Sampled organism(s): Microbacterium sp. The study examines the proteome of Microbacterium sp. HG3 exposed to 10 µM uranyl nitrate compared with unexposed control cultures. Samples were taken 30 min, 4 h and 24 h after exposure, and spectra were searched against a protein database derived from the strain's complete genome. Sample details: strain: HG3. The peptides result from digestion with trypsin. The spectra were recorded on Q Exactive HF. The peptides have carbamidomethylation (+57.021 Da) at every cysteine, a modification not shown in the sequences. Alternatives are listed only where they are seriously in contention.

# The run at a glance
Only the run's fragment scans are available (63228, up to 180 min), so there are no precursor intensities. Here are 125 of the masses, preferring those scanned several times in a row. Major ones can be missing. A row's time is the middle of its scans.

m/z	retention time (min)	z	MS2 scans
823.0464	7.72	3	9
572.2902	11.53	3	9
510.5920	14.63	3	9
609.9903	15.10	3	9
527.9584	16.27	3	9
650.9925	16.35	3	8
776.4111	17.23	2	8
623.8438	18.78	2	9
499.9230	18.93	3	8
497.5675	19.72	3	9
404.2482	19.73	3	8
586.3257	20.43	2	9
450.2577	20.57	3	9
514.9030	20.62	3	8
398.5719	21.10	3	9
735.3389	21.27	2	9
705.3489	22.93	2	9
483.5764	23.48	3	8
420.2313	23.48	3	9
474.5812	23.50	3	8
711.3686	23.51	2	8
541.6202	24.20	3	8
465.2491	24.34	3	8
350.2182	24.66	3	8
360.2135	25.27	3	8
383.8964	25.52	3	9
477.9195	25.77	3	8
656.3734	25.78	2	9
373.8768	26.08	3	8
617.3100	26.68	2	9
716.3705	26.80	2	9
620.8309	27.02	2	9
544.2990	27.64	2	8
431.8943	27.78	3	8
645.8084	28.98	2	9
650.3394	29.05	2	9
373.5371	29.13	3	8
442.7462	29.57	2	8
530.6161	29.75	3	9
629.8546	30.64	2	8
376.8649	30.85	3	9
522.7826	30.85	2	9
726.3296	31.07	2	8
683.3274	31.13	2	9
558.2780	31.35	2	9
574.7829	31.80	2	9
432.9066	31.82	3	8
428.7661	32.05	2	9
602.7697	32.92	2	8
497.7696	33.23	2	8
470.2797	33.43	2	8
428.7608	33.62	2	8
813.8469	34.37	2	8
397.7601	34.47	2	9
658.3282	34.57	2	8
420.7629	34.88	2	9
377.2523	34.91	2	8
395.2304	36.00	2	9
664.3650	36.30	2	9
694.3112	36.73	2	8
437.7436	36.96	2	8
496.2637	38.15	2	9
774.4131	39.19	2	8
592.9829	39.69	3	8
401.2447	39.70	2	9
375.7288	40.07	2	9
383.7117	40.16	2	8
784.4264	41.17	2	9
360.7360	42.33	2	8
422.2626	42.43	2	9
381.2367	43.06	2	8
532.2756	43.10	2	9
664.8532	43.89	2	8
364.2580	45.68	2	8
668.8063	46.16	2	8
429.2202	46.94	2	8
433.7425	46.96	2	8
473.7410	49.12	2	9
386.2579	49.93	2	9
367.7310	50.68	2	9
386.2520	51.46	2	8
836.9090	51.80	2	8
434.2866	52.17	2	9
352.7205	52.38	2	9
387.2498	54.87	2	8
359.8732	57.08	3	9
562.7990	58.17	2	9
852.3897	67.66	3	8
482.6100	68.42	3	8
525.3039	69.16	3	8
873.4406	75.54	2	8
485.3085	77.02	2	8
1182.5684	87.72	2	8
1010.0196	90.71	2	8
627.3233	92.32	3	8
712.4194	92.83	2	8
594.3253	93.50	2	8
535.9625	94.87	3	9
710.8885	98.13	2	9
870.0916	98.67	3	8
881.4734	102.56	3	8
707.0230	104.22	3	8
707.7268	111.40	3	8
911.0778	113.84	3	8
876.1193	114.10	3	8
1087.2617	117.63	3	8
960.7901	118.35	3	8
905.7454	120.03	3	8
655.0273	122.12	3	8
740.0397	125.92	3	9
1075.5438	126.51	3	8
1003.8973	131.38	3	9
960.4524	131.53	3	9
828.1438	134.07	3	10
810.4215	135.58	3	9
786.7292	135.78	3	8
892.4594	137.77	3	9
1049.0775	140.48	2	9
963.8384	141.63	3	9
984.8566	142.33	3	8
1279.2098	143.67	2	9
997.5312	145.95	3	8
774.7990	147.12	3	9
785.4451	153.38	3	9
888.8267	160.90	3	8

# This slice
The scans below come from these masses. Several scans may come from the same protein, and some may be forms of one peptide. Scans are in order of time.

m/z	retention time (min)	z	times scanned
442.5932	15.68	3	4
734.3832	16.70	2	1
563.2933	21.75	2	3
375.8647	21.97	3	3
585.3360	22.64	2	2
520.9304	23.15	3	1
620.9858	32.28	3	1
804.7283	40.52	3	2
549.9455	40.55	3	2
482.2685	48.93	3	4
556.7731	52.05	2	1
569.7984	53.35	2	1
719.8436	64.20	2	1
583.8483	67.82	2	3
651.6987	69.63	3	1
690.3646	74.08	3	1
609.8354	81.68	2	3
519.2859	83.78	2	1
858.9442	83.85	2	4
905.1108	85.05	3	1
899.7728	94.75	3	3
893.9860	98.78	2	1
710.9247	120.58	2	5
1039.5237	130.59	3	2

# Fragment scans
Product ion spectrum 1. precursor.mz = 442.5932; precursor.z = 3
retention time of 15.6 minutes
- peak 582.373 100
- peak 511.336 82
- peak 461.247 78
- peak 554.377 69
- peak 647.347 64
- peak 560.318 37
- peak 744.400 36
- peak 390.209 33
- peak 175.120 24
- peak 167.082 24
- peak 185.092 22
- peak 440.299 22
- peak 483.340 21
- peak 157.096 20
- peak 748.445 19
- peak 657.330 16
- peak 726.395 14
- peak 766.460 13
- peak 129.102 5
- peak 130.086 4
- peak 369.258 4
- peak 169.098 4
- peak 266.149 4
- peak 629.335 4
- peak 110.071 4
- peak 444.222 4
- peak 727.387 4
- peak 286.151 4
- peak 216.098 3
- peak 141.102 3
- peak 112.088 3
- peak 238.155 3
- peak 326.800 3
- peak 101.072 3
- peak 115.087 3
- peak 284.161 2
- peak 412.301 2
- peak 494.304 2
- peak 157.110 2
Ranked matches:
  RLVAAAPSVASQR: secure
Annotated peaks: 101.072 imm Q, 112.088 imm R-NH3, 141.102 int(AP-CO), 157.096 int(PS-CO), 157.110 y(1)-H2O, 167.082 int(PS-H2O), 169.098 int(AP), 175.120 y(1), 185.092 int(PS), 216.098 int(SQ), 266.149 int(PSV-H2O), 284.161 int(PSV), 286.151 y(2)-NH3, 369.258 b(3), 390.209 y(3), 412.301 a(4), 440.299 b(4), 444.222 y(4)-NH3, 461.247 y(4), 483.340 a(5), 494.304 b(5)-NH3, 511.336 b(5), 554.377 a(6), 560.318 y(5), 582.373 b(6), 629.335 y(6)-H2O, 647.347 y(6), 726.395 y(7)-H2O, 744.400 y(7), 748.445 b(8)-H2O, 766.460 b(8)

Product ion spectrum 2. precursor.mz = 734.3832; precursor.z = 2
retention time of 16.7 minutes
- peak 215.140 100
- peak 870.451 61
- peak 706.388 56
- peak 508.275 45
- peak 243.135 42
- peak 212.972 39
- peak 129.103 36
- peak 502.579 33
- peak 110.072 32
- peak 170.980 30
Ranked matches:
  EILQNPQHPYTK: probable
Annotated peaks: 110.072 imm H, 129.103 y(1)-H2O, 215.140 a(2), 243.135 b(2), 508.275 y(4), 870.451 y(7)

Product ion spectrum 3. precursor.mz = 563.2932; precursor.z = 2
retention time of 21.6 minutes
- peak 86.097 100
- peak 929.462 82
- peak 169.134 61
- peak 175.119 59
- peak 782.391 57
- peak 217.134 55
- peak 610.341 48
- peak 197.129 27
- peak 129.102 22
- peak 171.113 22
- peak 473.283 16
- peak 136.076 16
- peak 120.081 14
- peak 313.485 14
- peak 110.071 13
Ranked matches:
  VPFGDHNALR: secure
Annotated peaks: 86.097 imm L/I, 110.071 imm H, 120.081 imm F, 169.134 a(2), 175.119 y(1), 197.129 b(2), 473.283 y(4), 610.341 y(5), 782.391 y(7), 929.462 y(8)

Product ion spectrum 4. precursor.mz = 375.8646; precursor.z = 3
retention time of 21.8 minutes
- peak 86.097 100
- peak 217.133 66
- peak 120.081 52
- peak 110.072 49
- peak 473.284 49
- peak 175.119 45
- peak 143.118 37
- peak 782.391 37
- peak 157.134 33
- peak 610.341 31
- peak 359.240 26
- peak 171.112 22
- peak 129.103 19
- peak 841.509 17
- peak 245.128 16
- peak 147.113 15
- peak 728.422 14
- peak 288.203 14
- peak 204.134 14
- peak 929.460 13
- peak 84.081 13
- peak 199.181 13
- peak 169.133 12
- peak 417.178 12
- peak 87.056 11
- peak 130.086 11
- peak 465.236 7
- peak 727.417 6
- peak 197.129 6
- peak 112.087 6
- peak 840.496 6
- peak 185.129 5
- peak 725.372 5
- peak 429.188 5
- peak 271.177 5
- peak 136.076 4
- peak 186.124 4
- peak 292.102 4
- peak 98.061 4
The same neutral mass as scan 3, in a different charge state and at about the same time. Shared peaks include that scan's b(2), y(1), y(4), y(5), y(7) and y(8).
Ranked matches:
  VPFGDHNALR: secure
Annotated peaks: 86.097 imm L/I, 87.056 imm N, 110.072 imm H, 112.087 imm R-NH3, 120.081 imm F, 157.134 int(AL-CO), 169.133 a(2), 175.119 y(1), 185.129 int(AL), 197.129 b(2), 217.133 int(PF-CO), 245.128 int(PF), 271.177 y(2)-NH3, 288.203 y(2), 359.240 y(3), 417.178 int(PFGD), 465.236 y(8)(2+), 473.284 y(4), 610.341 y(5), 725.372 y(6), 782.391 y(7), 929.460 y(8)

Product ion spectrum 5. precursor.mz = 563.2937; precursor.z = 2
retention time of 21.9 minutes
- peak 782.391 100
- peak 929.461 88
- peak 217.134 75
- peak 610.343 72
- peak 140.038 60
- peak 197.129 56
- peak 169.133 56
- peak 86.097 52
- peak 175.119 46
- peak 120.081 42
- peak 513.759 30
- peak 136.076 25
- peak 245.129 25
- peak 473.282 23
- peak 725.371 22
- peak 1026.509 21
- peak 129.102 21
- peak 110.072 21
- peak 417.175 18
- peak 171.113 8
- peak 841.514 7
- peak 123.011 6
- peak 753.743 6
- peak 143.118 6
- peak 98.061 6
The same neutral mass as scan 4, at another charge and at about the same time. Recurring here: that scan's b(2), y(1), y(4), y(5), y(6), y(7) and y(8).
Ranked matches:
  VPFGDHNALR: secure
Annotated peaks: 86.097 imm L/I, 110.072 imm H, 120.081 imm F, 169.133 a(2), 175.119 y(1), 197.129 b(2), 217.134 int(PF-CO), 245.129 int(PF), 417.175 int(PFGD), 473.282 y(4), 513.759 y(9)(2+), 610.343 y(5), 725.371 y(6), 782.391 y(7), 929.461 y(8), 1026.509 y(9)

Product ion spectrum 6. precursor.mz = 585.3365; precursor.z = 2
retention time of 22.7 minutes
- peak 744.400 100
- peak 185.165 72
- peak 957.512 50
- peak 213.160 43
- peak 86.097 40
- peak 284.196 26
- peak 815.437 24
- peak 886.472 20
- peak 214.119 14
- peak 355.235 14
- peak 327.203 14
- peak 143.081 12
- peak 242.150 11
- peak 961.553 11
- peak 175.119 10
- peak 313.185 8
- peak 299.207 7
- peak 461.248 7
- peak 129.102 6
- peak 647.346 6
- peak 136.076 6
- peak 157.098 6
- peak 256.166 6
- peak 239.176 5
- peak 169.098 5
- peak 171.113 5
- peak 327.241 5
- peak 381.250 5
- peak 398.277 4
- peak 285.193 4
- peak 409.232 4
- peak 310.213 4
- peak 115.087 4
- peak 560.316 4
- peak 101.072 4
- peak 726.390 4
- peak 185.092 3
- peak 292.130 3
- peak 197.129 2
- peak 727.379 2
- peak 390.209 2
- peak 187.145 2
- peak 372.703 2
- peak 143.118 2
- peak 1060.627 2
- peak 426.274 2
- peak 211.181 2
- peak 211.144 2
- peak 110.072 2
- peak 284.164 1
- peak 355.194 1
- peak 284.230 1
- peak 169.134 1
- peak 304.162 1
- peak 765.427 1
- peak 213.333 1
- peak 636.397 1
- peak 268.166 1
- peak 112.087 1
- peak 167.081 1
Against scan 1, this peptide measures about 156.10 Da lighter. Shared peaks include that scan's y(1), y(3), y(4), y(5), y(6) and y(7). Shifted by that mass: that scan's b(3) to 213.160 (b(2) here), b(4) to 284.196 (b(3) here), b(5) to 355.235 (b(4) here), b(6) to 426.274 (b(5) here).
Ranked matches:
  LVAAAPSVASQR: secure
Annotated peaks: 86.097 imm L/I, 101.072 imm Q, 112.087 imm R-NH3, 115.087 int(AA-CO), 143.081 int(AA), 143.118 int(VA-CO), 167.081 int(PS-H2O), 169.098 int(AP), 171.113 int(VA), 175.119 y(1), 185.092 int(PS), 185.165 a(2), 213.160 b(2), 242.150 int(VAA), 284.196 b(3), 313.185 int(VAAA), 327.241 a(4), 355.235 b(4), 372.703 y(7)(2+), 390.209 y(3), 398.277 a(5), 426.274 b(5), 461.248 y(4), 560.316 y(5), 647.346 y(6), 726.390 y(7)-H2O, 727.379 y(7)-NH3, 744.400 y(7), 815.437 y(8), 886.472 y(9), 957.512 y(10)
Looks chimeric with: VGGSTYQVPVEVKPHR (3+, m/z 584.98): 157.098 b(2), 214.119 b(3), 409.232 y(3), 636.397 y(5), 961.553 y(8), 1060.627 y(9)

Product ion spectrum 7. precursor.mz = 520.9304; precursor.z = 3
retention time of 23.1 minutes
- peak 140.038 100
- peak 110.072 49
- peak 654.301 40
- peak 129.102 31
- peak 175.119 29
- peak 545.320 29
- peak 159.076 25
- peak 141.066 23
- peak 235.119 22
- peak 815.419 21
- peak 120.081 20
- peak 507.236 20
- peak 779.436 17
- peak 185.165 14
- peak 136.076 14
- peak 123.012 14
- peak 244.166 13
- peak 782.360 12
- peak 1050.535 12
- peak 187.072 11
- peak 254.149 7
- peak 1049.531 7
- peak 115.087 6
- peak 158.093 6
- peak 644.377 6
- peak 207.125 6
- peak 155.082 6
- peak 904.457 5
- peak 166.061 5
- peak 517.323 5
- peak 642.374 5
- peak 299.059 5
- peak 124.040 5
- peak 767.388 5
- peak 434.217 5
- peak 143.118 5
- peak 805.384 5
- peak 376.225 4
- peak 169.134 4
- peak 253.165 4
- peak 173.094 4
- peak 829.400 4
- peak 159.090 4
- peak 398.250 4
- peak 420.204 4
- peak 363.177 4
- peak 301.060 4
Ranked matches:
  LRQFPHQFSGGMR: probable
Annotated peaks: 110.072 imm H, 120.081 imm F, 158.093 y(1)-NH3, 175.119 y(1), 253.165 b(2)-NH3, 363.177 y(3), 398.250 b(3), 420.204 y(4), 507.236 y(5), 517.323 a(4), 545.320 b(4), 642.374 b(5), 654.301 y(6), 779.436 b(6), 782.360 y(7)

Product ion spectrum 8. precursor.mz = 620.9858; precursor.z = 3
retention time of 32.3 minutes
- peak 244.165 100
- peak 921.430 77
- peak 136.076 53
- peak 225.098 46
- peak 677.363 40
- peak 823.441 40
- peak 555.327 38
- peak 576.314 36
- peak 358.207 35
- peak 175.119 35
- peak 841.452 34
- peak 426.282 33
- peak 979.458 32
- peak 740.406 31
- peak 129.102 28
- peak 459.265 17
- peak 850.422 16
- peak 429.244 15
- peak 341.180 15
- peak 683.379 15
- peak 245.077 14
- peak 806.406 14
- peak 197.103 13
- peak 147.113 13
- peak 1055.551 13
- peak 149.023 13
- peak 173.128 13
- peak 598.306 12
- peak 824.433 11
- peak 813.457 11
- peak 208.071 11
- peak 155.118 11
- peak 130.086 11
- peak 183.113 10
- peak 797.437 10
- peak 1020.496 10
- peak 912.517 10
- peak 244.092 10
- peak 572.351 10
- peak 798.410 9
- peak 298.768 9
Ranked matches:
  GRIVEQGTVDETFANPK: secure
Annotated peaks: 129.102 y(1)-H2O, 130.086 y(1)-NH3, 147.113 y(1), 197.103 b(2)-NH3, 244.165 y(2), 245.077 int(DE), 341.180 y(3)-NH3, 358.207 y(3), 426.282 b(4), 429.244 y(4), 555.327 b(5), 576.314 y(5), 677.363 y(6), 683.379 b(6), 740.406 b(7), 806.406 y(7), 813.457 a(8), 823.441 b(8)-H2O, 824.433 b(8)-NH3, 841.452 b(8), 921.430 y(8), 1020.496 y(9), 1055.551 b(10)

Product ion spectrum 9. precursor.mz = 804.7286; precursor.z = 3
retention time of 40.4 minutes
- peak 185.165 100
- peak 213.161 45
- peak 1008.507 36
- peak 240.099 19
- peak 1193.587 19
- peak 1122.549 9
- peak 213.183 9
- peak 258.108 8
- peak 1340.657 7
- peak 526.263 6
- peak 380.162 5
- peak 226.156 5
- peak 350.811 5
Ranked matches:
  IVEQGTVDETFANPKQEYTSR: probable
Annotated peaks: 185.165 a(2), 213.161 b(2), 226.156 int(PK), 240.099 int(EQ-H2O), 258.108 int(EQ), 526.263 y(4), 1008.507 y(8), 1122.549 y(9), 1193.587 y(10), 1340.657 y(11)

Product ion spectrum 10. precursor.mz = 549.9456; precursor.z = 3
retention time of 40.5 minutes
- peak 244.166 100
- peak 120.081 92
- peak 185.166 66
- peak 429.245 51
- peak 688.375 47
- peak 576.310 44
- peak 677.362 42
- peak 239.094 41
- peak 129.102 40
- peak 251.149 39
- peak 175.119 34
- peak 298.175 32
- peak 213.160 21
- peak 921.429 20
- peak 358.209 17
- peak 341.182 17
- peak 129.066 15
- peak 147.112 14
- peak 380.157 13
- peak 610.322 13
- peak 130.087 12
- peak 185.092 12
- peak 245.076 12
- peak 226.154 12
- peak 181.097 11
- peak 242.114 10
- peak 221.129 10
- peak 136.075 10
Against scan 8, this peptide measures about 213.12 Da lighter. The peaks in common include scan 8's y(1), y(2), y(3), y(4), y(5), y(6) and y(8). Shifted by that mass: that scan's b(4) to 213.160 (b(2) here).
Ranked matches:
  IVEQGTVDETFANPK: secure
Annotated peaks: 120.081 imm F, 129.102 y(1)-H2O, 130.087 y(1)-NH3, 147.112 y(1), 185.166 a(2), 213.160 b(2), 226.154 y(2)-H2O, 244.166 y(2), 245.076 int(DE), 341.182 y(3)-NH3, 358.209 y(3), 429.245 y(4), 576.310 y(5), 610.322 b(6)-H2O, 677.362 y(6), 921.429 y(8)

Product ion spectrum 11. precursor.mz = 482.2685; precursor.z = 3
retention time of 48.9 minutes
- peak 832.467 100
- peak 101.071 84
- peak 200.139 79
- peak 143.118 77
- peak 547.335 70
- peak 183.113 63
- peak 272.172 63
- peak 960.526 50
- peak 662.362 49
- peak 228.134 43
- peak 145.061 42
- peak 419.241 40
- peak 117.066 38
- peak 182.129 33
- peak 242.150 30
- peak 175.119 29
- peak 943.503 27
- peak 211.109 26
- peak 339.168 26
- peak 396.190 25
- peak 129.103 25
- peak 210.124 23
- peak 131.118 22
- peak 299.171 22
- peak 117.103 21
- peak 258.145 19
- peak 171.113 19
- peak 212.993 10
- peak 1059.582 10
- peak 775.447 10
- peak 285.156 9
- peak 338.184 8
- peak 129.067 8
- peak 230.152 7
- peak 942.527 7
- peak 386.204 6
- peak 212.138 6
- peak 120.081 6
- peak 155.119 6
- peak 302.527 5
Ranked matches:
  SGIQVQGLDKFPR: secure
Annotated peaks: 101.071 imm Q, 117.066 a(2), 120.081 imm F, 143.118 int(GI-CO), 145.061 b(2), 171.113 int(GI), 175.119 y(1), 200.139 int(QV-CO), 210.124 y(3)(2+), 228.134 int(QV), 230.152 a(3), 242.150 int(IQ), 258.145 b(3), 272.172 y(2), 285.156 int(VQG), 299.171 int(GIQ), 386.204 b(4), 419.241 y(3), 547.335 y(4), 662.362 y(5), 775.447 y(6), 832.467 y(7), 943.503 y(8)-NH3, 960.526 y(8)

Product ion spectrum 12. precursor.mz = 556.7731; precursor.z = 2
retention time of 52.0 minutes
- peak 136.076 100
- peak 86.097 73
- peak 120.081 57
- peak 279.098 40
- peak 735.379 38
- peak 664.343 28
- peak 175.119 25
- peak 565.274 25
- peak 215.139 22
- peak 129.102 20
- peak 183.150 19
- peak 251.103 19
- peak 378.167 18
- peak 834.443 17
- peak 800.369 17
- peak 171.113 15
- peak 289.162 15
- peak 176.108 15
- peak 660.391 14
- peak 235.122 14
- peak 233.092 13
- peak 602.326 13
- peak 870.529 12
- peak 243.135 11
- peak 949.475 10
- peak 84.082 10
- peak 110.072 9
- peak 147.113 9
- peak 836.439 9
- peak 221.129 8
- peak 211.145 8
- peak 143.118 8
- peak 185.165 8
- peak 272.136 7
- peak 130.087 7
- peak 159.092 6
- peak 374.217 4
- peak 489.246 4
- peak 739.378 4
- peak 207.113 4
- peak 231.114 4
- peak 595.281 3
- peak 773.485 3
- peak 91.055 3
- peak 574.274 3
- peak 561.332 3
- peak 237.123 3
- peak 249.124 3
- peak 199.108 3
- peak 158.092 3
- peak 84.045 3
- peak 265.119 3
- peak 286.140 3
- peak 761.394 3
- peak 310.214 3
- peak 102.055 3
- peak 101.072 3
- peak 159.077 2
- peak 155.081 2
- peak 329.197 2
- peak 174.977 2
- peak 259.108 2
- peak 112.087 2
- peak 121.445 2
Ranked matches:
  YDVAVFENR: secure
Annotated peaks: 84.045 imm E-H2O, 102.055 imm E, 112.087 imm R-NH3, 120.081 imm F, 136.076 imm Y, 143.118 int(VA-CO), 158.092 y(1)-NH3, 171.113 int(VA), 175.119 y(1), 251.103 a(2), 272.136 y(2)-NH3, 279.098 b(2), 286.140 int(DVA), 289.162 y(2), 378.167 b(3), 565.274 y(4), 664.343 y(5), 735.379 y(6), 834.443 y(7), 949.475 y(8)

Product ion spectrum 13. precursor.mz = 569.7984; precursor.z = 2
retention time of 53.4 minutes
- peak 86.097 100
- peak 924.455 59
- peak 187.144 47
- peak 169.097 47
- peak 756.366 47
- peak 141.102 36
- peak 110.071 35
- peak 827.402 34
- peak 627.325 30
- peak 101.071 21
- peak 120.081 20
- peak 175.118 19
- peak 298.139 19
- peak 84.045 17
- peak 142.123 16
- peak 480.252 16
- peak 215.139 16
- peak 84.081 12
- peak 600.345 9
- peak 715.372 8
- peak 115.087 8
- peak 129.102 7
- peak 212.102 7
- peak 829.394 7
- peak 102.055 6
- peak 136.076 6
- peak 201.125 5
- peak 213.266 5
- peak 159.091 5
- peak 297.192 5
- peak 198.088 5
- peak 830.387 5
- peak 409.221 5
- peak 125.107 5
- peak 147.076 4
Ranked matches:
  ITPAEFAAYR: secure
Annotated peaks: 84.045 imm E-H2O, 86.097 imm L/I, 102.055 imm E, 120.081 imm F, 136.076 imm Y, 141.102 int(PA-CO), 169.097 int(PA), 175.118 y(1), 187.144 a(2), 215.139 b(2), 298.139 int(PAE), 409.221 y(3), 480.252 y(4), 627.325 y(5), 756.366 y(6), 827.402 y(7), 924.455 y(8)

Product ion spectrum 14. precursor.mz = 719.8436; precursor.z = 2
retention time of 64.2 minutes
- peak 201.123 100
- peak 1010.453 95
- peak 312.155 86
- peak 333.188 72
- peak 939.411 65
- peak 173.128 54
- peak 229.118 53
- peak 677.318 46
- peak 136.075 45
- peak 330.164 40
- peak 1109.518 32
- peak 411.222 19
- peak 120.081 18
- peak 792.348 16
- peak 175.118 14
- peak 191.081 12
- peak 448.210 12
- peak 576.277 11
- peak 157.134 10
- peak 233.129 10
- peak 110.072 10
Ranked matches:
  DLTVAFDTQN(+0.98)GTR: secure
Annotated peaks: 120.081 imm F, 175.118 y(1), 201.123 a(2), 229.118 b(2), 312.155 b(3)-H2O, 330.164 b(3), 333.188 y(3), 411.222 b(4)-H2O, 448.210 y(4), 576.277 y(5), 677.318 y(6), 792.348 y(7), 939.411 y(8), 1010.453 y(9), 1109.518 y(10)

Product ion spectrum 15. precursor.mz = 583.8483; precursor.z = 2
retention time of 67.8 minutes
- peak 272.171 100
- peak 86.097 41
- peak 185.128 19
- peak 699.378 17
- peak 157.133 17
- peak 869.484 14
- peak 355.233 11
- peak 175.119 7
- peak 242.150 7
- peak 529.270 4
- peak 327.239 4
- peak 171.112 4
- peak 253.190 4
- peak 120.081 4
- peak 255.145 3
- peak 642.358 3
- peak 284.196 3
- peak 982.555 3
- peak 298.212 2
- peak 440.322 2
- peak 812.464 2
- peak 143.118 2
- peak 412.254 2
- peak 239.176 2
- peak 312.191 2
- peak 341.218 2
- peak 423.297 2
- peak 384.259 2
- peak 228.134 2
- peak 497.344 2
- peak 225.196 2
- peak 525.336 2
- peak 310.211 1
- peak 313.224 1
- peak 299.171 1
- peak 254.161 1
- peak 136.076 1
Ranked matches:
  ALIGIGLAADPR: secure
Annotated peaks: 86.097 imm L/I, 143.118 int(IG-CO), 157.133 a(2), 171.112 int(IG), 175.119 y(1), 185.128 b(2), 228.134 int(GIG), 242.150 int(GLA), 254.161 y(2)-H2O, 255.145 y(2)-NH3, 272.171 y(2), 284.196 int(LIG), 298.212 b(3), 327.239 a(4), 341.218 int(IGIG), 355.233 b(4), 497.344 a(6), 525.336 b(6), 529.270 y(5), 642.358 y(6), 699.378 y(7), 812.464 y(8), 869.484 y(9)

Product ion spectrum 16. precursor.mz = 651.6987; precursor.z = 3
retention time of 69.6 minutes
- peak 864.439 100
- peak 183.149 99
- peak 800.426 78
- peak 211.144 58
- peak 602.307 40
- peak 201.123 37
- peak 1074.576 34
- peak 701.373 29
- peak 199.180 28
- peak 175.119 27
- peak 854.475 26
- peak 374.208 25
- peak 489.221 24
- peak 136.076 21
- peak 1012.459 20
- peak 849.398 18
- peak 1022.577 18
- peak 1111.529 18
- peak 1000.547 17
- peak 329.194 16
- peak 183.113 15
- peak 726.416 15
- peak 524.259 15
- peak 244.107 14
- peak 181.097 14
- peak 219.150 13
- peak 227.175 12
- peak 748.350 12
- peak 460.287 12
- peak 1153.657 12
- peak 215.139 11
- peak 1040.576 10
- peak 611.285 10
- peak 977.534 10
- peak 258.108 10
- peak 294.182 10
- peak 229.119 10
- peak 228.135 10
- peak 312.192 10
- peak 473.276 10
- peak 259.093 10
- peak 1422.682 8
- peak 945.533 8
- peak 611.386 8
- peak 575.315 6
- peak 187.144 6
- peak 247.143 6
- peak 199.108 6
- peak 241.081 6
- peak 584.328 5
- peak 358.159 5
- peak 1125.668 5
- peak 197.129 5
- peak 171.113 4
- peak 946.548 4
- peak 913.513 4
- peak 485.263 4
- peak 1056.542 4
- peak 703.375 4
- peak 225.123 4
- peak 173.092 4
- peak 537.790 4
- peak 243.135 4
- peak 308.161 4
Ranked matches:
  VRELLDQVSLPQDLATR: secure
Annotated peaks: 175.119 y(1), 329.194 y(3)-H2O, 460.287 y(4), 575.315 y(5), 611.386 b(5), 703.375 y(6), 726.416 b(6), 800.426 y(7), 854.475 b(7), 913.513 y(8), 1000.547 y(9), 1040.576 b(9), 1125.668 a(10), 1153.657 b(10)
Looks chimeric with: EVPIYVLCPGR (2+, m/z 651.85): 229.119 b(2), 489.221 y(4), 602.307 y(5), 701.373 y(6), 864.439 y(7), 1074.576 y(9)

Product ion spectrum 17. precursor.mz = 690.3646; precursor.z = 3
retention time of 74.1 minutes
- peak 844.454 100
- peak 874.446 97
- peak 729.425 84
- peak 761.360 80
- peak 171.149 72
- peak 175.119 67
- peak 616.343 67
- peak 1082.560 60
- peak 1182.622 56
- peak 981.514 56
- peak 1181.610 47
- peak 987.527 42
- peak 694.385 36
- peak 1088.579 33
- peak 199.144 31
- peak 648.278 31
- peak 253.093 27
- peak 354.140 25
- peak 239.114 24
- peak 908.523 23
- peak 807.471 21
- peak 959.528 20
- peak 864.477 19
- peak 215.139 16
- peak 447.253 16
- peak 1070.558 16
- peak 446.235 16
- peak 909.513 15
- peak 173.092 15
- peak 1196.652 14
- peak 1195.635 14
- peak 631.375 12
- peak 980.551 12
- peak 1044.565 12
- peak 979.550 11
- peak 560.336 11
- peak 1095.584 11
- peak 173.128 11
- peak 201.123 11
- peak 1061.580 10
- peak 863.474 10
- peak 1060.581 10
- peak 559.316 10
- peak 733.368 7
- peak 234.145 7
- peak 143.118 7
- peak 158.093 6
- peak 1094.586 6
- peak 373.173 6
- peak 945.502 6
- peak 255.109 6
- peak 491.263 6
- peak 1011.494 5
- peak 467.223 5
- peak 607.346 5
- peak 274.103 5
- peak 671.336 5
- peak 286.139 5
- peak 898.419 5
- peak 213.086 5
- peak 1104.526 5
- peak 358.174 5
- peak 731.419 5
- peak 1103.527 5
Ranked matches:
  DRGTSMLLITHDLGLAAER: secure
Annotated peaks: 158.093 y(1)-NH3, 175.119 y(1), 215.139 int(IT), 239.114 int(TH), 253.093 int(HD), 255.109 b(2)-NH3, 286.139 int(DLG), 354.140 int(THD), 358.174 y(3)-NH3, 446.235 y(4), 467.223 int(ITHD), 491.263 y(9)(2+), 559.316 y(5), 616.343 y(6), 648.278 b(6), 729.425 y(7), 733.368 a(7), 761.360 b(7), 844.454 y(8), 874.446 b(8), 981.514 y(9), 987.527 b(9), 1060.581 a(10), 1061.580 a(10) iso1, 1070.558 b(10)-H2O, 1082.560 y(10), 1088.579 b(10), 1195.635 y(11)
Looks chimeric with: VVSDATLSAFTLR (2+, m/z 690.38): 199.144 b(2), 694.385 y(6), 807.471 y(7), 908.523 y(8), 1094.586 y(10), 1181.610 y(11)

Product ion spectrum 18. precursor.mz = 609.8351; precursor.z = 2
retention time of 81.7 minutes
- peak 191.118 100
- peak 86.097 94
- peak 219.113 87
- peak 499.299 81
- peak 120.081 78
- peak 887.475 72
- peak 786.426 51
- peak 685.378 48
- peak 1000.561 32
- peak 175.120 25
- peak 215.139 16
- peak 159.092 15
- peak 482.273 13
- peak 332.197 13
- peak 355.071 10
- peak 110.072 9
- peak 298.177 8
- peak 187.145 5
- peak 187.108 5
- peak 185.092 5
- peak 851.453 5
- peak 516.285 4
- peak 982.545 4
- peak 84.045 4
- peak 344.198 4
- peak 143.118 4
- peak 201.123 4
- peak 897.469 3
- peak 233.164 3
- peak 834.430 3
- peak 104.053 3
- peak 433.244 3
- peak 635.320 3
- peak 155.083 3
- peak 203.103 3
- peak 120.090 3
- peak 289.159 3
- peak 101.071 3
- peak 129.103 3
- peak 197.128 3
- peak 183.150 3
Ranked matches:
  AFLTTWPLNR: secure
Annotated peaks: 86.097 imm L/I, 120.081 imm F, 159.092 imm W, 175.120 y(1), 185.092 int(TT-H2O), 187.145 int(LT-CO), 191.118 a(2), 197.128 int(LT-H2O), 203.103 int(TT), 215.139 int(LT), 219.113 b(2), 289.159 y(2), 332.197 b(3), 433.244 b(4), 482.273 y(4)-NH3, 499.299 y(4), 516.285 b(5)-H2O, 685.378 y(5), 786.426 y(6), 887.475 y(7), 982.545 y(8)-H2O, 1000.561 y(8)

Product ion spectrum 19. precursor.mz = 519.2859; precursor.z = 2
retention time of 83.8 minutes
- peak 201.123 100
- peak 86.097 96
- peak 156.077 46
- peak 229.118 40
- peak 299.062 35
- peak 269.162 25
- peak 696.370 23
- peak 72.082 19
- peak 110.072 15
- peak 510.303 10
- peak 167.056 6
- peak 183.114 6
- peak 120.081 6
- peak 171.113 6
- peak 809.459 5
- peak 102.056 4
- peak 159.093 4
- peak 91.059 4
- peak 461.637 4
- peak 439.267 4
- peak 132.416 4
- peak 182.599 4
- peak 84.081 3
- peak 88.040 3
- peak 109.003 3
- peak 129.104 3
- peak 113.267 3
Ranked matches:
  DLLGEAGILH: secure
Annotated peaks: 86.097 imm L/I, 88.040 a(1), 102.056 imm E, 110.072 imm H, 156.077 y(1), 171.113 int(LG), 201.123 a(2), 229.118 b(2), 269.162 y(2), 439.267 y(4), 510.303 y(5), 696.370 y(7), 809.459 y(8)

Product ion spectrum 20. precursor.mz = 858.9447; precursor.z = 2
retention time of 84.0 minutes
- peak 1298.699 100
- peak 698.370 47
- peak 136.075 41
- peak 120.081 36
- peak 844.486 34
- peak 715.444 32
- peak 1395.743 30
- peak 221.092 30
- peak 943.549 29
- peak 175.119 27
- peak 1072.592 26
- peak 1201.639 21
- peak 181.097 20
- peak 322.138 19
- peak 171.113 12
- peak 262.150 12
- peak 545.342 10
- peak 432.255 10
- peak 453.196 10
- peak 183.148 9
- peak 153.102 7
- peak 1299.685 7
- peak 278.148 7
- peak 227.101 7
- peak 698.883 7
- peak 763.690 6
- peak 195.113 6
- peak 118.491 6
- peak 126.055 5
Ranked matches:
  YGTPPEEVEGLLAVSR: secure
Annotated peaks: 136.075 imm Y, 171.113 int(GL), 175.119 y(1), 195.113 int(PP), 221.092 b(2), 227.101 int(PE), 262.150 y(2), 322.138 b(3), 432.255 y(4), 453.196 int(PPEE), 545.342 y(5), 698.370 y(13)(2+), 715.444 y(7), 844.486 y(8), 943.549 y(9), 1072.592 y(10), 1201.639 y(11), 1298.699 y(12), 1395.743 y(13)

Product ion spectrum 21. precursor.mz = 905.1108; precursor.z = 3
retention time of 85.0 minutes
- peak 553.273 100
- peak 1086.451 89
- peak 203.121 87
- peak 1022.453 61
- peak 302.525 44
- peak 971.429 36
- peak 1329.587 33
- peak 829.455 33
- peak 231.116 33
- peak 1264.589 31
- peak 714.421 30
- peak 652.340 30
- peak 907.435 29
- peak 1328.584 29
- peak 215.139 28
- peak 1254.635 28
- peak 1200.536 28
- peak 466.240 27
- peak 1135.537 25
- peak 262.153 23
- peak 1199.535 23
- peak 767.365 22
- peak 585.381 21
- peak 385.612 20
Ranked matches:
  MVLKLEDPTSGTIEIDGM(+15.99)DVSGFSR: secure
Annotated peaks: 203.121 a(2), 215.139 int(TI), 231.116 b(2), 262.153 y(2), 466.240 y(4), 553.273 y(5), 585.381 b(5), 652.340 y(6), 714.421 b(6), 767.365 y(7), 829.455 b(7), 971.429 y(9), 1022.453 y(10)-CH4SO, 1086.451 y(10), 1135.537 y(11)-CH4SO, 1199.535 y(11), 1200.536 y(11) iso1, 1254.635 b(12)-H2O, 1328.584 y(12), 1329.587 y(12) iso1

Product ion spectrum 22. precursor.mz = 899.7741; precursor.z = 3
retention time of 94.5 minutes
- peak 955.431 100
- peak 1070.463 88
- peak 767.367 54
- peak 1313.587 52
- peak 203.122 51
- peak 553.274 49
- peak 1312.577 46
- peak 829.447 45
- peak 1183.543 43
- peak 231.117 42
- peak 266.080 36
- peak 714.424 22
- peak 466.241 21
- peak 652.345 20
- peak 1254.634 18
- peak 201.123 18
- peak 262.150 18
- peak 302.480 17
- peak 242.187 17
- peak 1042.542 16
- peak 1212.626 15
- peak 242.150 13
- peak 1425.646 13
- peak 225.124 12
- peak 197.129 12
Compared with scan 21, this peptide measures about 16.01 Da lighter. Shared peaks include that scan's b(2), b(6), b(7), y(2), y(4), y(5), y(6) and y(7). Shifted by that mass: scan 21's y(9) to 955.431, y(10) to 1070.463, y(11) to 1183.543, y(12) to 1312.577.
Ranked matches:
  MVLKLEDPTSGTIEIDGMDVSGFSR: secure
Annotated peaks: 203.122 a(2), 231.117 b(2), 242.187 int(LK), 262.150 y(2), 466.241 y(4), 553.274 y(5), 652.345 y(6), 714.424 b(6), 767.367 y(7), 829.447 b(7), 955.431 y(9), 1070.463 y(10), 1183.543 y(11), 1254.634 b(12)-H2O, 1312.577 y(12), 1313.587 y(12) iso1, 1425.646 y(13)

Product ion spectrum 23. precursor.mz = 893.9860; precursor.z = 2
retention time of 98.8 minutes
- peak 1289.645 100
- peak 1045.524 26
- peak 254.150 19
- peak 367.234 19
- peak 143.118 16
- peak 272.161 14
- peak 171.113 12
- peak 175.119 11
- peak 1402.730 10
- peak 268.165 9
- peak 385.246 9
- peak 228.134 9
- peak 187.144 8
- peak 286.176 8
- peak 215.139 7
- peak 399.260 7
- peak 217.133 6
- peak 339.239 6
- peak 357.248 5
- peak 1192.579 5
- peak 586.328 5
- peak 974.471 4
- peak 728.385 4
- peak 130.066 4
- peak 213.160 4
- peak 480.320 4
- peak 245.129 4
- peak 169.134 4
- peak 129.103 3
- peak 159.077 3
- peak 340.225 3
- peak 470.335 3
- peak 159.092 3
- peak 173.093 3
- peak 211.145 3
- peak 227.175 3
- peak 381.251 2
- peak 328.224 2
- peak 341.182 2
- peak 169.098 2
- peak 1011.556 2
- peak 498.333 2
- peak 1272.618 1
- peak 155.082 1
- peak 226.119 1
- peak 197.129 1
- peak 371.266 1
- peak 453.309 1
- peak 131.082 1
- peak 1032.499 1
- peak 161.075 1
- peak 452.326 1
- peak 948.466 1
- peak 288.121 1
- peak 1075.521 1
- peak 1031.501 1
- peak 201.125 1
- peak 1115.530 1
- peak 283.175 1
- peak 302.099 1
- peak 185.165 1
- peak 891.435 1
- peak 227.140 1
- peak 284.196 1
Ranked matches:
  VATILPFPGYGGPGWVR: secure
Annotated peaks: 143.118 a(2), 155.082 int(PG), 159.092 imm W, 171.113 b(2), 173.093 int(AT), 175.119 y(1), 187.144 int(TI-CO), 197.129 int(TI-H2O), 211.145 int(LP), 215.139 int(TI), 217.133 int(PF-CO), 227.175 int(IL), 245.129 int(PF), 254.150 b(3)-H2O, 268.165 int(ATI-H2O), 272.161 b(3), 286.176 int(ATI), 328.224 int(TIL), 357.248 a(4), 367.234 b(4)-H2O, 385.246 b(4), 399.260 int(ATIL), 470.335 a(5), 480.320 b(5)-H2O, 498.333 b(5), 728.385 y(7), 948.466 y(9), 1045.524 y(10), 1272.618 y(12)-NH3, 1289.645 y(12), 1402.730 y(13)

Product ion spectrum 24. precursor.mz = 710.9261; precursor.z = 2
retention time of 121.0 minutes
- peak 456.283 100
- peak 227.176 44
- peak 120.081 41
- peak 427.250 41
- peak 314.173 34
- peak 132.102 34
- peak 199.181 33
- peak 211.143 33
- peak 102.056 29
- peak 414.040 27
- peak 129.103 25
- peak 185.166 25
Ranked matches:
  LLEAIPGASIPLGGL: probable
Annotated peaks: 102.056 imm E, 132.102 y(1), 199.181 a(2), 211.143 int(IP), 227.176 b(2), 314.173 int(LEA), 427.250 b(4), 456.283 y(5)

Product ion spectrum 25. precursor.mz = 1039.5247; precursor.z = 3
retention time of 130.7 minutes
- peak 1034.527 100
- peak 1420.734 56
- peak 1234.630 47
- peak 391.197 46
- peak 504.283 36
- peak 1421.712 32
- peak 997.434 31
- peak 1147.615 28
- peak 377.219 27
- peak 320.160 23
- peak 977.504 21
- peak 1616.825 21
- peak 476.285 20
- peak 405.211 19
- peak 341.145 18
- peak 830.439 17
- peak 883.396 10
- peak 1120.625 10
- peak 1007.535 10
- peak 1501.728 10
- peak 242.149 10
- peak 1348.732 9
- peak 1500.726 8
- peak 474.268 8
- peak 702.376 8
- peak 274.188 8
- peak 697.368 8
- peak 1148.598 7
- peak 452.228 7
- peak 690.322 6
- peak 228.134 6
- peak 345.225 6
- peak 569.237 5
Ranked matches:
  AIGYVPQDPMSNLNPVWSIGFQVEEAVR: secure
Annotated peaks: 228.134 int(NL), 242.149 b(3), 274.188 y(2), 320.160 int(GYV), 341.145 int(PQD), 345.225 y(3), 377.219 a(4), 405.211 b(4), 474.268 y(4), 476.285 a(5), 504.283 b(5), 569.237 int(PQDPM), 702.376 y(6), 830.439 y(7), 977.504 y(8), 1034.527 y(9), 1147.615 y(10), 1234.630 y(11), 1420.734 y(12), 1500.726 b(14), 1501.728 b(14) iso1, 1616.825 y(14)

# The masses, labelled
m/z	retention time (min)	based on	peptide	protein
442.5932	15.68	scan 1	RLVAAAPSVASQR	ABC transporter ATP-binding protein (A0A4Y4B7W5)
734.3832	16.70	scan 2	EILQNPQHPYTK	ABC transporter ATP-binding protein (A0A4Y4B7W5)
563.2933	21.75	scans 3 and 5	VPFGDHNALR	-
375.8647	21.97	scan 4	VPFGDHNALR	-
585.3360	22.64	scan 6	LVAAAPSVASQR	ABC transporter ATP-binding protein (A0A4Y4B7W5)
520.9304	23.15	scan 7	LRQFPHQFSGGMR	ABC transporter ATP-binding protein (A0A4Y4B7W5)
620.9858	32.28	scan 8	GRIVEQGTVDETFANPK	ABC transporter ATP-binding protein (A0A4Y4B7W5)
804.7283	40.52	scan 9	IVEQGTVDETFANPKQEYTSR	ABC transporter ATP-binding protein (A0A4Y4B7W5)
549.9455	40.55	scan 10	IVEQGTVDETFANPK	ABC transporter ATP-binding protein (A0A4Y4B7W5)
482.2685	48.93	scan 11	SGIQVQGLDKFPR	-
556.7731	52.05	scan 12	YDVAVFENR	galT
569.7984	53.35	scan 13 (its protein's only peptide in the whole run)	ITPAEFAAYR	Uncharacterized protein (A0ACD4B9H3) (rests on one peptide)
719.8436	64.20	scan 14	DLTVAFDTQN(+0.98)GTR	ABC transporter ATP-binding protein (A0A4Y4B7W5)
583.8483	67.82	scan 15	ALIGIGLAADPR	ABC transporter ATP-binding protein (A0A4Y4B7W5)
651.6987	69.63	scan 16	VRELLDQVSLPQDLATR	ABC transporter ATP-binding protein (A0A4Y4B7W5)
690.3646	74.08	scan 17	DRGTSMLLITHDLGLAAER	ABC transporter ATP-binding protein (A0A4Y4B7W5)
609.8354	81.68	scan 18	AFLTTWPLNR	-
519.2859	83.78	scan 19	DLLGEAGILH	DUF2183 domain-containing protein (A0AAD4A0I6)
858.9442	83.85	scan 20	YGTPPEEVEGLLAVSR	-
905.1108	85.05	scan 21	MVLKLEDPTSGTIEIDGM(+15.99)DVSGFSR	ABC transporter ATP-binding protein (A0A4Y4B7W5)
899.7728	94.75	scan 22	MVLKLEDPTSGTIEIDGMDVSGFSR	ABC transporter ATP-binding protein (A0A4Y4B7W5)
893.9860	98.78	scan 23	VATILPFPGYGGPGWVR	DUF2183 domain-containing protein (A0AAD4A0I6)
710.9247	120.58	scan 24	LLEAIPGASIPLGGL	ABC transporter ATP-binding protein (A0A4Y4B7W5)
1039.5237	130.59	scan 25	AIGYVPQDPMSNLNPVWSIGFQVEEAVR	ABC transporter ATP-binding protein (A0A4Y4B7W5)

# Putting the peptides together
- Scans 1, 2, 6, 7, 8, 9, 10, 14, 15, 16, 17, 21, 22, 24 and 25: 14 peptides of ABC transporter ATP-binding protein (MLI01_17740, A0A4Y4B7W5, Microbacterium maritypicum). These scans cover residues 13-25, 95-122, 153-165, 168-179, 208-226, 246-270, 346-370, 420-436 and 517-554 of its 554 residues.
- Scans 19 and 23: 2 peptides of DUF2183 domain-containing protein (F6W70_09725, A0AAD4A0I6, Microbacterium maritypicum). These scans cover residues 34-50 and 332-341 of its 341 residues.